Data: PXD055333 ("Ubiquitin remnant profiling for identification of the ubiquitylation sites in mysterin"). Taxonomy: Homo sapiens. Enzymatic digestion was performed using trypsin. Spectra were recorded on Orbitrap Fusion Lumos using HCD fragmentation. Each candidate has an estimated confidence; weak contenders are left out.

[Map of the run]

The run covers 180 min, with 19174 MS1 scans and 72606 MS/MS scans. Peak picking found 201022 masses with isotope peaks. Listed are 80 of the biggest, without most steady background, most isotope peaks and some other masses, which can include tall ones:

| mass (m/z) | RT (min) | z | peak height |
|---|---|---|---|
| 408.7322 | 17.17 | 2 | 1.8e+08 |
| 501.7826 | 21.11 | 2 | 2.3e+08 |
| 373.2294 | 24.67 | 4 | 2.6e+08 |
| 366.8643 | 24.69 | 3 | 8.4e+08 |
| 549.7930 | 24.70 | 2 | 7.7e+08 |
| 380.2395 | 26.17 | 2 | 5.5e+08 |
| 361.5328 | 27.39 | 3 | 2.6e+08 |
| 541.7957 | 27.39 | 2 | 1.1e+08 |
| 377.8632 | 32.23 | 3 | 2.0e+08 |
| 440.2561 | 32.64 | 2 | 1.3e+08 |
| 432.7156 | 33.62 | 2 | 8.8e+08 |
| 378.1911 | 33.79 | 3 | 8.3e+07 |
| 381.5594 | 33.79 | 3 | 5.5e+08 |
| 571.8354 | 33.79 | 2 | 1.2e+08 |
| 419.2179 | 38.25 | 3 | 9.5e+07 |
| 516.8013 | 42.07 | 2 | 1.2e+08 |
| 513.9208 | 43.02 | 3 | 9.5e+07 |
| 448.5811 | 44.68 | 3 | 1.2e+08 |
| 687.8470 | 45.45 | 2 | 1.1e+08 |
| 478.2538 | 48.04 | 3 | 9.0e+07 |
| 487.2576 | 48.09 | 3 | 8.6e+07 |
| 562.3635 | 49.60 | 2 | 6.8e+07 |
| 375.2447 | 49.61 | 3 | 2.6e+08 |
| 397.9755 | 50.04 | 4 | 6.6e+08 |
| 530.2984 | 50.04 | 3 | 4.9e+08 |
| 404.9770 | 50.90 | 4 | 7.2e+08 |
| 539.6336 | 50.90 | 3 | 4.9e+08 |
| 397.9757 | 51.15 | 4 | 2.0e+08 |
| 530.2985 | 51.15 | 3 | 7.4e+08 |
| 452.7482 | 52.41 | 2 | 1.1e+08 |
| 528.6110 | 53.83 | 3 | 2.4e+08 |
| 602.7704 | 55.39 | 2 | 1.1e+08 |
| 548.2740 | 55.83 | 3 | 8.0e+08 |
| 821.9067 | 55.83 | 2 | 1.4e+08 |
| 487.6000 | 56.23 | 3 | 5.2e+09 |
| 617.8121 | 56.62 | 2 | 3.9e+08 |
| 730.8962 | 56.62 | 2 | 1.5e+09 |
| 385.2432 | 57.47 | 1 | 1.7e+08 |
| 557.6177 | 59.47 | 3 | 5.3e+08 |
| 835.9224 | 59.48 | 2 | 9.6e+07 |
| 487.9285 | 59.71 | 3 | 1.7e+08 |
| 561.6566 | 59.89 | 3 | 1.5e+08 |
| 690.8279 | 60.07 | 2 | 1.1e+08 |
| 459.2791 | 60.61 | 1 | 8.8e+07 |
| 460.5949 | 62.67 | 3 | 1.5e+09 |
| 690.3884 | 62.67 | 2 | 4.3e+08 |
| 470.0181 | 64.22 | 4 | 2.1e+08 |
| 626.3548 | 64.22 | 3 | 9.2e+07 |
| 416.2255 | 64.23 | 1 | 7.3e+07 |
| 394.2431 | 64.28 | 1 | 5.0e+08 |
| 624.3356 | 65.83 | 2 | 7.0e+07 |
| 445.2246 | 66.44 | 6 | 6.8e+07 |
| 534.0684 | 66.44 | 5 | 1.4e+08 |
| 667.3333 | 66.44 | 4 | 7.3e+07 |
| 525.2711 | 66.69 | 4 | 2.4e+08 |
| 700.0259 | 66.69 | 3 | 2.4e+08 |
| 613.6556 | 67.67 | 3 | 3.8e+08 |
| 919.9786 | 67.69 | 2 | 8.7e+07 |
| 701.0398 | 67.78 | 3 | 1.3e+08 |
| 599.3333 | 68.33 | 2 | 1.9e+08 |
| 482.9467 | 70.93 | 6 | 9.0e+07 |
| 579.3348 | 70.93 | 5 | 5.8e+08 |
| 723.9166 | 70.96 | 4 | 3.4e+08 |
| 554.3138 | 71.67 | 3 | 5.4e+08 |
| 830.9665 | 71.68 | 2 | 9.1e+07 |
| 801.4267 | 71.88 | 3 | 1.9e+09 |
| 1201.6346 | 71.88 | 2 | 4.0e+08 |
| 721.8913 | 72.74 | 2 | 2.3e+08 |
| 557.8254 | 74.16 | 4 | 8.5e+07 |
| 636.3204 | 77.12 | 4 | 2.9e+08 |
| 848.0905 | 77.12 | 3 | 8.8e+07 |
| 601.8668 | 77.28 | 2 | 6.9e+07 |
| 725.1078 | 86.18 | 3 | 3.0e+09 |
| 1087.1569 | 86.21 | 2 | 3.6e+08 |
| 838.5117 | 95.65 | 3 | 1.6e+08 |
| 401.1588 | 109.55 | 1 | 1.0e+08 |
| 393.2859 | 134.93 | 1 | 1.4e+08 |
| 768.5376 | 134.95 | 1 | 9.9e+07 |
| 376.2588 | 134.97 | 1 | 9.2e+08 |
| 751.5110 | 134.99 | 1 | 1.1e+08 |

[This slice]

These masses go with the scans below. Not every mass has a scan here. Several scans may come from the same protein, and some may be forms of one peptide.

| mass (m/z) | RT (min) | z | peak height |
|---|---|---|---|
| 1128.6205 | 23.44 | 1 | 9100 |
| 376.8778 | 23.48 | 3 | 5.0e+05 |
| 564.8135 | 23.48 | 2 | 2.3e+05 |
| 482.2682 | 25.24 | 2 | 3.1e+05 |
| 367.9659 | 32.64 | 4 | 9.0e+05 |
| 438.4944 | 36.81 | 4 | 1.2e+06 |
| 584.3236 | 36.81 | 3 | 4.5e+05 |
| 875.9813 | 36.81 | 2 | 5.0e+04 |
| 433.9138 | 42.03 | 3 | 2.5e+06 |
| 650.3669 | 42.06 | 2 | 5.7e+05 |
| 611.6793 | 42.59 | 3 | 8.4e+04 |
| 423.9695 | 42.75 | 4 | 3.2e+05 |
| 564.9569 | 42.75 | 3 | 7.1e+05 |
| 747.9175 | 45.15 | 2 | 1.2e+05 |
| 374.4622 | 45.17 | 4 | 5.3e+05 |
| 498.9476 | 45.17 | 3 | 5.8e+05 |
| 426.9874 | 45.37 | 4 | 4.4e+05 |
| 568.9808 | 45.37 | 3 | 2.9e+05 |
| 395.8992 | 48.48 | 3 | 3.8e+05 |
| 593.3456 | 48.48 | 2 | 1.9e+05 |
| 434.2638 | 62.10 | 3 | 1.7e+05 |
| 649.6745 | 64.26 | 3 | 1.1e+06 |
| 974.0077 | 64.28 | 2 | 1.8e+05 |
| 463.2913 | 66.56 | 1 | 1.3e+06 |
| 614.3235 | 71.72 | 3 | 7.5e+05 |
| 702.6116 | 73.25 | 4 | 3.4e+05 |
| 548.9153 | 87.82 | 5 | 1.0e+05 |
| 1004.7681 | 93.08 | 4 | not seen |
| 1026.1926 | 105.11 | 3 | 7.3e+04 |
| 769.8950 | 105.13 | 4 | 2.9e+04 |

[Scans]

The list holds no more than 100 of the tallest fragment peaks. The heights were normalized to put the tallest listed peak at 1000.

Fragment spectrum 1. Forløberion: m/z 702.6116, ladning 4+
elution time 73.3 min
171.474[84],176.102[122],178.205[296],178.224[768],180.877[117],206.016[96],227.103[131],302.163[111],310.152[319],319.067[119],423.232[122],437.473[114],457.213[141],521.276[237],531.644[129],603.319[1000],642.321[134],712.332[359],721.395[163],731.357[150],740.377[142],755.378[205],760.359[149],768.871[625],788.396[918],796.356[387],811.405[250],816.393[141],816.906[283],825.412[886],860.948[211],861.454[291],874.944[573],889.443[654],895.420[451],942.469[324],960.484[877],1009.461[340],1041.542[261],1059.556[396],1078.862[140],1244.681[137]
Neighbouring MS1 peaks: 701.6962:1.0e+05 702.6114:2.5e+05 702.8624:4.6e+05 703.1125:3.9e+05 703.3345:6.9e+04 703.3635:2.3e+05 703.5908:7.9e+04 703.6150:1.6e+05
Ion assignments: 603.319 (y(5)+) | 788.396 (y(7)+) | 825.412 (b(14)++) | 960.484 (y(9)+) | 889.443 (y(8)+) | 768.871 (b(13)++) | 874.944 (b(15)++) | 895.420 (b(8)+) | 1059.556 (y(10)+) | 796.356 (b(7)+) | 712.332 (b(12)++) | 1009.461 (b(9)+) | 942.469 (y(9)-H2O+) | 310.152 (b(3)+) | 816.906 (b(14)-NH3++) | 1041.542 (y(10)-H2O+) | 521.276 (y(10)-H2O++) | 760.359 (b(13)-NH3++) | 457.213 (internal PEMV) | 227.103 (internal PE) | 423.232 (b(4)+) | 302.163 (y(5)++)
Top hit: TAHLDEEVNK(gg)GDILVVATGQPEMVK
How sure: 0.99
Source protein: C-1-tetrahydrofolate synthase, cytoplasmic (MTHFD1, P11586)

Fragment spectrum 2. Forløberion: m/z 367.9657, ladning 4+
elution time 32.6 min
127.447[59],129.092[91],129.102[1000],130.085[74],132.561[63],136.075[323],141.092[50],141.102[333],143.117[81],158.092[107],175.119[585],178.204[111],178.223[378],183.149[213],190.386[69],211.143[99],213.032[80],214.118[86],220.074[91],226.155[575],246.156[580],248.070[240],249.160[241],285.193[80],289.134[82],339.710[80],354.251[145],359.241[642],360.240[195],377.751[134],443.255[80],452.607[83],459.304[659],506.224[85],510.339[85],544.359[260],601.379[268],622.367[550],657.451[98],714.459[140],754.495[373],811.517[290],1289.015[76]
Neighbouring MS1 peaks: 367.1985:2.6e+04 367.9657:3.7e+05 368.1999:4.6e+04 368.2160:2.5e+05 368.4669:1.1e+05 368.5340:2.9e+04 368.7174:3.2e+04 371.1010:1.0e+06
Ion assignments: 359.241 (y(3)+) | 175.119 (y(1)+) | 246.156 (y(2)+) | 754.495 (y(7)+) | 544.359 (y(5)+) | 248.070 (b(2)+) | 377.751 (y(7)++) | 158.092 (y(1)-NH3+) | 657.451 (y(6)+) | 220.074 (a(2)+)
Top hit: SC(cam)K(gg)PKPIGKLAR
How sure: 0.55
Could also be: SC(cam)KPK(gg)PIGKLAR (0.40)
The site of the modification is ambiguous.
Source protein: C-1-tetrahydrofolate synthase, cytoplasmic (MTHFD1, P11586)

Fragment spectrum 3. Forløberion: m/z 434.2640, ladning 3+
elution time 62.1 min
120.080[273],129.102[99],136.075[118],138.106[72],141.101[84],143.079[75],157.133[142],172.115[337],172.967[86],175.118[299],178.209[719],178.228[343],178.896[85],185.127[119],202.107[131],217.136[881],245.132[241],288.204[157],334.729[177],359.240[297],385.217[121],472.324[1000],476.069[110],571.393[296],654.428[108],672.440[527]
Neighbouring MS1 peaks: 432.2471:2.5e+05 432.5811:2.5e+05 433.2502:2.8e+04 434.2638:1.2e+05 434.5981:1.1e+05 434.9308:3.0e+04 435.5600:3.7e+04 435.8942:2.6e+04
Ion assignments: 472.324 (y(4)+) | 217.136 (a(2)+) | 672.440 (y(6)+) | 175.118 (y(1)+) | 359.240 (y(3)+) | 571.393 (y(5)+) | 245.132 (b(2)+) | 288.204 (y(2)+) | 157.133 (internal LA-CO) | 385.217 (internal AAK(gg)) | 185.127 (internal LA) | 654.428 (y(6)-H2O+)
Top hit: MLAAK(gg)TVLAIR
How sure: 0.99
Source protein: Nucleolar protein 58 (NOP58, Q9Y2X3)

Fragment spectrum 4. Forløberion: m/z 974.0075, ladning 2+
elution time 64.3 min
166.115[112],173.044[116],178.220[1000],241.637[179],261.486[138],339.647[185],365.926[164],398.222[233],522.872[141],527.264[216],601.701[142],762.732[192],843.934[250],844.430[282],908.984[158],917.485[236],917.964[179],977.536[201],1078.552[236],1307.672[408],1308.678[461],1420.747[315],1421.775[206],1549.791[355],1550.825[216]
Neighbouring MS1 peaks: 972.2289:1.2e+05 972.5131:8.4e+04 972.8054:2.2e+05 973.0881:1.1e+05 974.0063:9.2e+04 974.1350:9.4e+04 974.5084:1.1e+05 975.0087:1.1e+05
Ion assignments: 1308.678 (y(10)+ M+1) | 1307.672 (y(10)+) | 1549.791 (y(12)+) | 1420.747 (y(11)+) | 844.430 (y(13)++ M+1) | 843.934 (y(13)++) | 1078.552 (y(8)+) | 398.222 (b(3)+) | 527.264 (b(4)+) | 977.536 (y(7)+)
Top hit: IFHELTQTDK(gg)ALFNR
How sure: 0.90
Source protein: C-1-tetrahydrofolate synthase, cytoplasmic (MTHFD1, P11586)

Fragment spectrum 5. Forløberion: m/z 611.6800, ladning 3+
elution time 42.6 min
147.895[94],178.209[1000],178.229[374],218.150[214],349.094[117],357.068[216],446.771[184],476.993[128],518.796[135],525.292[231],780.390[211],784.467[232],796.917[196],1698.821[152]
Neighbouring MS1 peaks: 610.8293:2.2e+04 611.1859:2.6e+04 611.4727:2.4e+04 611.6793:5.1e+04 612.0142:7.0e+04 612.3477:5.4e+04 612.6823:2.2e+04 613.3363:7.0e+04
Ion assignments: 784.467 (y(8)+) | 525.292 (b(8)++) | 218.150 (y(2)+)
Top hit: K(gg)IVKEAHEPLAVADAK
How sure: 0.45
Could also be: KIVK(gg)EAHEPLAVADAK (0.15)
The site of the modification is ambiguous.
Source protein: Nucleolar protein 58 (NOP58, Q9Y2X3), if the peptide is right

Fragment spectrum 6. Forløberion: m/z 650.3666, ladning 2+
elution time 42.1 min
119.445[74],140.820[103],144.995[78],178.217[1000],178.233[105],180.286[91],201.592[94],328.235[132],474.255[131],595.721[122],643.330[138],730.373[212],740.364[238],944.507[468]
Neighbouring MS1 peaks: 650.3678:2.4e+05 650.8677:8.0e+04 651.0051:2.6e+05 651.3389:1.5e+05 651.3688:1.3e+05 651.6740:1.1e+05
Ion assignments: 944.507 (y(9)+) | 730.373 (y(7)+) | 328.235 (a(2)+) | 474.255 (y(4)+)
Top hit: K(gg)ITIGQAPTEK
How sure: 0.90
Source protein: C-1-tetrahydrofolate synthase, cytoplasmic (MTHFD1, P11586)

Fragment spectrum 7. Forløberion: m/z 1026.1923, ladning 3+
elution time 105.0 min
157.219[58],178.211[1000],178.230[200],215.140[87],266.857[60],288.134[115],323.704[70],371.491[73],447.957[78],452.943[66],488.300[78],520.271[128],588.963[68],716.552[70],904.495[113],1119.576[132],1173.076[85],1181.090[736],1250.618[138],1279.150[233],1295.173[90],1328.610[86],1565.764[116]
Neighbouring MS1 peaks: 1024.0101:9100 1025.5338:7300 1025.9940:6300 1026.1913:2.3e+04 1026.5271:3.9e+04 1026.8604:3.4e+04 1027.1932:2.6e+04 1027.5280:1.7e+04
Ion assignments: 1181.090 (y(22)++) | 1279.150 (y(24)++) | 1250.618 (y(10)+) | 1119.576 (y(9)+) | 520.271 (b(5)+) | 1565.764 (y(13)+) | 288.134 (b(3)-H2O+) | 904.495 (y(7)+) | 215.140 (internal IT) | 488.300 (y(3)+)
Top hit: ASFITPVPGGVGPMTVAMLMQSTVESAK(gg)R
How sure: 0.90
Source protein: C-1-tetrahydrofolate synthase, cytoplasmic (MTHFD1, P11586)

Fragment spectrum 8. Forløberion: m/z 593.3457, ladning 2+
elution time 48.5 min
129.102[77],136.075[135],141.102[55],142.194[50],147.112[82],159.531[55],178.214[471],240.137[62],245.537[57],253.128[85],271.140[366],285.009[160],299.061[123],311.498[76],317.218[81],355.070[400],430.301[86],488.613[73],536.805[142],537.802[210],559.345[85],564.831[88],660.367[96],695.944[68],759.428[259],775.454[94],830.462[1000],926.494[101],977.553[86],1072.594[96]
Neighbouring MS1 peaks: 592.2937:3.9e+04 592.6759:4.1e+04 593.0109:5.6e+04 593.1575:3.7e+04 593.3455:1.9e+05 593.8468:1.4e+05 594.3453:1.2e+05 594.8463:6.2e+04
Ion assignments: 830.462 (y(8)+) | 759.428 (y(7)+) | 536.805 (y(9)++) | 926.494 (b(8)+) | 1072.594 (y(9)+) | 430.301 (y(4)+) | 559.345 (y(5)+) | 147.112 (y(1)+) | 317.218 (y(3)+) | 129.102 (y(1)-H2O+)
Top hit: LK(gg)AAEEIGIK
How sure: 0.99
Source protein: C-1-tetrahydrofolate synthase, cytoplasmic (MTHFD1, P11586)

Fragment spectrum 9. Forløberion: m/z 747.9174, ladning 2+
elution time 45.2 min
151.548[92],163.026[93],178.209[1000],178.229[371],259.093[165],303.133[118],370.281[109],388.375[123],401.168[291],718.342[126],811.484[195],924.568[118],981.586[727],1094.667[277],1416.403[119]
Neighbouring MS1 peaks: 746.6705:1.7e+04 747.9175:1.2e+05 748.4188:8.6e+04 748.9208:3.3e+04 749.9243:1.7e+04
Ion assignments: 981.586 (y(8)+) | 401.168 (b(4)+) | 1094.667 (y(9)+) | 811.484 (y(6)+) | 259.093 (internal EE) | 924.568 (y(7)+)
Top hit: AAEEIGIK(gg)ATHIK
How sure: 0.85
Source protein: C-1-tetrahydrofolate synthase, cytoplasmic (MTHFD1, P11586)

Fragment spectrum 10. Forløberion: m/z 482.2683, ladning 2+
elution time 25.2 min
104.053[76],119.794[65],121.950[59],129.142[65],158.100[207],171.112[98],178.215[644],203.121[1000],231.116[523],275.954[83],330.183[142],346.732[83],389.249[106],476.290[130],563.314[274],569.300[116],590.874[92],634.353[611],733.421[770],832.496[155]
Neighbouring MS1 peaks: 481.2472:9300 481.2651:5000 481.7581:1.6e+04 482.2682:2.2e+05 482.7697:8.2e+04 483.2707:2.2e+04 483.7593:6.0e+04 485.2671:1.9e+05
Ion assignments: 203.121 (a(2)+) | 733.421 (y(6)+) | 634.353 (y(5)+) | 231.116 (b(2)+) | 563.314 (y(4)+) | 832.496 (y(7)+) | 330.183 (b(3)+) | 476.290 (y(3)+) | 389.249 (y(2)+) | 171.112 (internal VA) | 104.053 (imm. M)
Top hit: MVVASSK(gg)K
How sure: 0.70
Could also be: MVVASSKK(gg) (0.30)
The site of the modification is ambiguous.
Source protein: C-1-tetrahydrofolate synthase, cytoplasmic (MTHFD1, P11586)

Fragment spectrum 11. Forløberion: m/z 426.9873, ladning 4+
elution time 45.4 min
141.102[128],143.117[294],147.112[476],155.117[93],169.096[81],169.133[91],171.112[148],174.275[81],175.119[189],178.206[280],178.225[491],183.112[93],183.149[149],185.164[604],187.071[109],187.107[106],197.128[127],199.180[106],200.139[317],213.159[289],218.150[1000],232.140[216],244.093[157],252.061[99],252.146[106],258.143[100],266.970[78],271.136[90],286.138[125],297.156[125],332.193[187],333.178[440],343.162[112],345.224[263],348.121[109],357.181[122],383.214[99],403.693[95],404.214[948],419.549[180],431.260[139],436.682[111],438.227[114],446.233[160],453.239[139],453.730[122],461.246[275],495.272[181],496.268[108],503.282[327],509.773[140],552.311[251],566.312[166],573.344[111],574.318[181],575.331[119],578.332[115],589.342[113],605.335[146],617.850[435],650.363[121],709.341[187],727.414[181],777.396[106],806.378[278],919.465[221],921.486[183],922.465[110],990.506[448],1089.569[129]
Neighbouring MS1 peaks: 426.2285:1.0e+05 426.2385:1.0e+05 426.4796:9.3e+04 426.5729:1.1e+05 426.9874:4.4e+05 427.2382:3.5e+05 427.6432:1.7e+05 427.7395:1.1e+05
Ion assignments: 218.150 (y(2)+) | 404.214 (y(4)+) | 185.164 (a(2)+) | 147.112 (y(1)+) | 333.178 (y(3)+) | 503.282 (y(5)+) | 200.139 (y(2)-H2O+) | 213.159 (b(2)+) | 461.246 (b(7)++) | 921.486 (b(7)+) | 574.318 (y(6)+) | 566.312 (b(9)++) | 509.773 (b(8)++) | 286.138 (internal VAD) | 252.146 (y(5)++)
Top hit: IVK(gg)EAHEPLAVADAK
How sure: 0.99
Source protein: Nucleolar protein 58 (NOP58, Q9Y2X3)

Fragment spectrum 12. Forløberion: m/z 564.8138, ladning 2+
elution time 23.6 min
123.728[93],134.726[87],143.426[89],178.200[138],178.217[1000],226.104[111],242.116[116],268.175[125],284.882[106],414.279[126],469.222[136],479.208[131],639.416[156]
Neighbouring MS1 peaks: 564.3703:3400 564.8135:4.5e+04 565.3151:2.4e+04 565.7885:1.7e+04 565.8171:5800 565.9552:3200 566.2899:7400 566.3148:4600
Ion assignments: 639.416 (y(6)+) | 414.279 (y(4)+)
Top hit: SC(cam)K(gg)PKPIGK
How sure: 0.90
Source protein: C-1-tetrahydrofolate synthase, cytoplasmic (MTHFD1, P11586)

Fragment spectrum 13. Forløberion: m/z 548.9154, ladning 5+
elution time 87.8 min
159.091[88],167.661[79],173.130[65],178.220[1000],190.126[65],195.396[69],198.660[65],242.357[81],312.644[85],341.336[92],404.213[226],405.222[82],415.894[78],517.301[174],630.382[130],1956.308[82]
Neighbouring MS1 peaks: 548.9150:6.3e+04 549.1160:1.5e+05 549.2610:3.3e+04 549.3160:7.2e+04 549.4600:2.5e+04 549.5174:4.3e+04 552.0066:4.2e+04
Ion assignments: 404.213 (y(4)+) | 517.301 (y(5)+) | 630.382 (y(6)+)
Top hit: LIAHAGSLLNLAK(gg)HAASTVQILGAEK
How sure: 0.60
Source protein: Nucleolar protein 58 (NOP58, Q9Y2X3), if the peptide is right

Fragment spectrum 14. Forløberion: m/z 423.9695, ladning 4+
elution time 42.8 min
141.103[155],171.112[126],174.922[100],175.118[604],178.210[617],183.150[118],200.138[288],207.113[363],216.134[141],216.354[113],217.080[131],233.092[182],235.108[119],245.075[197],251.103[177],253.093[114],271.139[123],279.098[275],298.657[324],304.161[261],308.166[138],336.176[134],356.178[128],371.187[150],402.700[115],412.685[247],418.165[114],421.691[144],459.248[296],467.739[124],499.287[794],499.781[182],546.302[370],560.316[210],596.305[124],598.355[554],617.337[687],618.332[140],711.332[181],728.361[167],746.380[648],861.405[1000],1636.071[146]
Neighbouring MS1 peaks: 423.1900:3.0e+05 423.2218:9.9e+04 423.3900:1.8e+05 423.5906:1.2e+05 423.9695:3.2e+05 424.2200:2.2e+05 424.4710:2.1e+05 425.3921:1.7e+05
Ion assignments: 861.405 (y(6)+) | 499.287 (b(5)+) | 617.337 (y(4)+) | 746.380 (y(5)+) | 175.118 (y(1)+) | 598.355 (b(6)+) | 546.302 (y(3)+) | 207.113 (internal AY-CO) | 279.098 (internal YD) | 304.161 (y(2)+) | 245.075 (internal DE) | 251.103 (internal YD-CO) | 728.361 (y(5)-H2O+) | 217.080 (internal DE-CO) | 171.112 (internal VA) | 235.108 (internal AY)
Top hit: KVVGDVAYDEAK(gg)ER
How sure: 0.99
Source protein: C-1-tetrahydrofolate synthase, cytoplasmic (MTHFD1, P11586)

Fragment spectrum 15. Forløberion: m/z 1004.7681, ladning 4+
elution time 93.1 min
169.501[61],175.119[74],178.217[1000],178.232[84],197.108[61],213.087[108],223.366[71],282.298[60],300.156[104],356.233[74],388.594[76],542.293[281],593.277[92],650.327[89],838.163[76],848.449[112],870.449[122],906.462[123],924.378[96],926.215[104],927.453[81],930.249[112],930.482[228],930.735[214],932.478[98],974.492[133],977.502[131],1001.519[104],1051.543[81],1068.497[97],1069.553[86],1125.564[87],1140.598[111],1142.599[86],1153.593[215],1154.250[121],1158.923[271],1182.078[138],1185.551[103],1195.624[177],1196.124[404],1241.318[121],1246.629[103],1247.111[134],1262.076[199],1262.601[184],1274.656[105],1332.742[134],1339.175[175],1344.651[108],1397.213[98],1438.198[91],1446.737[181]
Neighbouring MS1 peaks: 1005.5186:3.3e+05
Ion assignments: 1196.124 (y(23)++ M+1) | 542.293 (b(4)+) | 1158.923 (y(33)+++) | 1195.624 (y(23)++) | 1339.175 (y(26)++) | 974.492 (y(19)++) | 870.449 (y(17)++) | 1274.656 (y(25)++) | 300.156 (b(3)+) | 932.478 (y(9)+) | 1125.564 (b(9)+) | 175.119 (y(1)+)
Top hit: DAIK(gg)PNLMQTLEGTPVFVHAGPFANIAHGNSSIIADR
How sure: 0.90
Source protein: C-1-tetrahydrofolate synthase, cytoplasmic (MTHFD1, P11586)

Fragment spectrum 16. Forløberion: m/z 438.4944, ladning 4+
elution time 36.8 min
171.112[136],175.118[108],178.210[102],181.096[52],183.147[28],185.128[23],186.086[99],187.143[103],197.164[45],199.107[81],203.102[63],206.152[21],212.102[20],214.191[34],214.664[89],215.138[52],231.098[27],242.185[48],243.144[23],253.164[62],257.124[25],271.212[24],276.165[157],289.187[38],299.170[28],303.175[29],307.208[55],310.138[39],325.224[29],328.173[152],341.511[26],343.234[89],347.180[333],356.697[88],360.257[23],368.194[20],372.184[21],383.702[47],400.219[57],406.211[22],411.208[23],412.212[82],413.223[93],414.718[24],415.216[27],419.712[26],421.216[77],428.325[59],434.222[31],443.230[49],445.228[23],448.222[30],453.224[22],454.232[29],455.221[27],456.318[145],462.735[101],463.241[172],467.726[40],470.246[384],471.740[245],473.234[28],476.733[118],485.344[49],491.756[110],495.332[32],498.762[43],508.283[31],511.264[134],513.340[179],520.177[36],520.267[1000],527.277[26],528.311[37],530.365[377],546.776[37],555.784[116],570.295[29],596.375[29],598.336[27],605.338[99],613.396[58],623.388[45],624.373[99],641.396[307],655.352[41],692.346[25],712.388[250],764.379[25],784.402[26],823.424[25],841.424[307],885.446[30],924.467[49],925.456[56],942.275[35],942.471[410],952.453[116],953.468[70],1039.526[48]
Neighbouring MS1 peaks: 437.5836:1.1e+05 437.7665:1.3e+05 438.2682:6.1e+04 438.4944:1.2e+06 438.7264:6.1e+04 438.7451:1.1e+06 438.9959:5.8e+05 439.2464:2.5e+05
Ion assignments: 520.267 (y(8)++) | 942.471 (y(7)+) | 470.246 (y(4)+) | 347.180 (y(8)+++) | 841.424 (y(6)+) | 641.396 (b(6)+) | 712.388 (y(5)+) | 471.740 (y(7)++) | 513.340 (b(5)+) | 276.165 (y(2)+) | 456.318 (b(4)+) | 171.112 (internal IG) | 511.264 (y(8)-H2O++) | 555.784 (y(9)++) | 175.118 (y(1)+) | 187.143 (internal IT-CO) | 462.735 (y(7)-H2O++) | 186.086 (internal GQ) | 624.373 (b(6)-NH3+) | 413.223 (y(3)+) | 343.234 (b(3)+) | 356.697 (y(5)++) | 412.212 (y(6)-H2O++) | 199.107 (internal PT) | 421.216 (y(6)++) | 203.102 (internal TE-CO) | 428.325 (a(4)+) | 400.219 (internal TIGQ) | 215.138 (internal IT) | 181.096 (internal PT-H2O) | 485.344 (a(5)+) | 924.467 (y(7)-H2O+) | 1039.526 (y(8)+) | 242.185 (b(2)+) | 623.388 (b(6)-H2O+) | 546.776 (y(9)-H2O++) | 214.191 (a(2)+) | 495.332 (b(5)-H2O+) | 325.224 (b(3)-H2O+) | 299.170 (internal IGQ) | 473.234 (internal TEK(gg)) | 231.098 (internal TE) | 455.221 (internal TEK(gg)-H2O) | 257.124 (internal GQA) | 453.224 (y(4)-NH3+) | 372.184 (internal EK(gg))
Top hit: KITIGQAPTEK(gg)GHTR
How sure: 0.99
Source protein: C-1-tetrahydrofolate synthase, cytoplasmic (MTHFD1, P11586)

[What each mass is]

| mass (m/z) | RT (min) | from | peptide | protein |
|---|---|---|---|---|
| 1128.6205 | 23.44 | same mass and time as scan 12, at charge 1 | SC(cam)K(gg)PKPIGK | MTHFD1 |
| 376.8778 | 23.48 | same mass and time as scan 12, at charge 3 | SC(cam)K(gg)PKPIGK | MTHFD1 |
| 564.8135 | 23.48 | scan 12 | SC(cam)K(gg)PKPIGK | MTHFD1 |
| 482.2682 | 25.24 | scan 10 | MVVASSK(gg)K (site uncertain) | MTHFD1 |
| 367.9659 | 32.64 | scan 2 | SC(cam)K(gg)PKPIGKLAR (site uncertain) | MTHFD1 |
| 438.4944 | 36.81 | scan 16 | KITIGQAPTEK(gg)GHTR | MTHFD1 |
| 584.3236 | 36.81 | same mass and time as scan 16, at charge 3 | KITIGQAPTEK(gg)GHTR | MTHFD1 |
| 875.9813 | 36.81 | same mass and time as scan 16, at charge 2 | KITIGQAPTEK(gg)GHTR | MTHFD1 |
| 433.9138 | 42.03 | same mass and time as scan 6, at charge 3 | K(gg)ITIGQAPTEK | MTHFD1 |
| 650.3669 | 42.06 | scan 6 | K(gg)ITIGQAPTEK | MTHFD1 |
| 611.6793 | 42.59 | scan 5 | K(gg)IVKEAHEPLAVADAK (only a guess) | NOP58, if the peptide is right |
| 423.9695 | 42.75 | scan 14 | KVVGDVAYDEAK(gg)ER | MTHFD1 |
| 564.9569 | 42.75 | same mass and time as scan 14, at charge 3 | KVVGDVAYDEAK(gg)ER | MTHFD1 |
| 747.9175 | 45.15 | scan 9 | AAEEIGIK(gg)ATHIK | MTHFD1 |
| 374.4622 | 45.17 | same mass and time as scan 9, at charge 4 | AAEEIGIK(gg)ATHIK | MTHFD1 |
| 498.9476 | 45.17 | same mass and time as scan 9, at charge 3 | AAEEIGIK(gg)ATHIK | MTHFD1 |
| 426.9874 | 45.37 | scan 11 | IVK(gg)EAHEPLAVADAK | NOP58 |
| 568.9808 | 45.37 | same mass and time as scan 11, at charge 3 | IVK(gg)EAHEPLAVADAK | NOP58 |
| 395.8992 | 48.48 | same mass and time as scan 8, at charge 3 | LK(gg)AAEEIGIK | MTHFD1 |
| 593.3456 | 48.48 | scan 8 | LK(gg)AAEEIGIK | MTHFD1 |
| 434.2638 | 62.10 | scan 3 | MLAAK(gg)TVLAIR | NOP58 |
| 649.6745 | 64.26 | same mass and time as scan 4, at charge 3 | IFHELTQTDK(gg)ALFNR | MTHFD1 |
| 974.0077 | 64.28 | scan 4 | IFHELTQTDK(gg)ALFNR | MTHFD1 |
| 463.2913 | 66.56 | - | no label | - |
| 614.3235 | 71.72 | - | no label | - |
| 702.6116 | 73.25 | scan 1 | TAHLDEEVNK(gg)GDILVVATGQPEMVK | MTHFD1 |
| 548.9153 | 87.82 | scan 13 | LIAHAGSLLNLAK(gg)HAASTVQILGAEK (uncertain) | NOP58, if the peptide is right |
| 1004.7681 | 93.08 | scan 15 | DAIK(gg)PNLMQTLEGTPVFVHAGPFANIAHGNSSIIADR | MTHFD1 |
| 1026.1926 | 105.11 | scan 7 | ASFITPVPGGVGPMTVAMLMQSTVESAK(gg)R | MTHFD1 |
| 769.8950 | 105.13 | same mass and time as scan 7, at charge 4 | ASFITPVPGGVGPMTVAMLMQSTVESAK(gg)R | MTHFD1 |

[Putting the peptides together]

- Scans 1, 2, 4, 6, 7, 8, 9, 10, 12, 14, 15 and 16: 12 peptides of C-1-tetrahydrofolate synthase, cytoplasmic (MTHFD1, P11586). These scans cover residues 57-71, 199-223, 251-293, 325-336, 464-478, 543-557, 589-596 and 617-653 of its 935 residues.
- Scans 3 and 11: 2 peptides of Nucleolar protein 58 (NOP58, Q9Y2X3). These scans cover residues 79-93 and 361-371 of its 529 residues. Scans 5 and 13 may belong here too.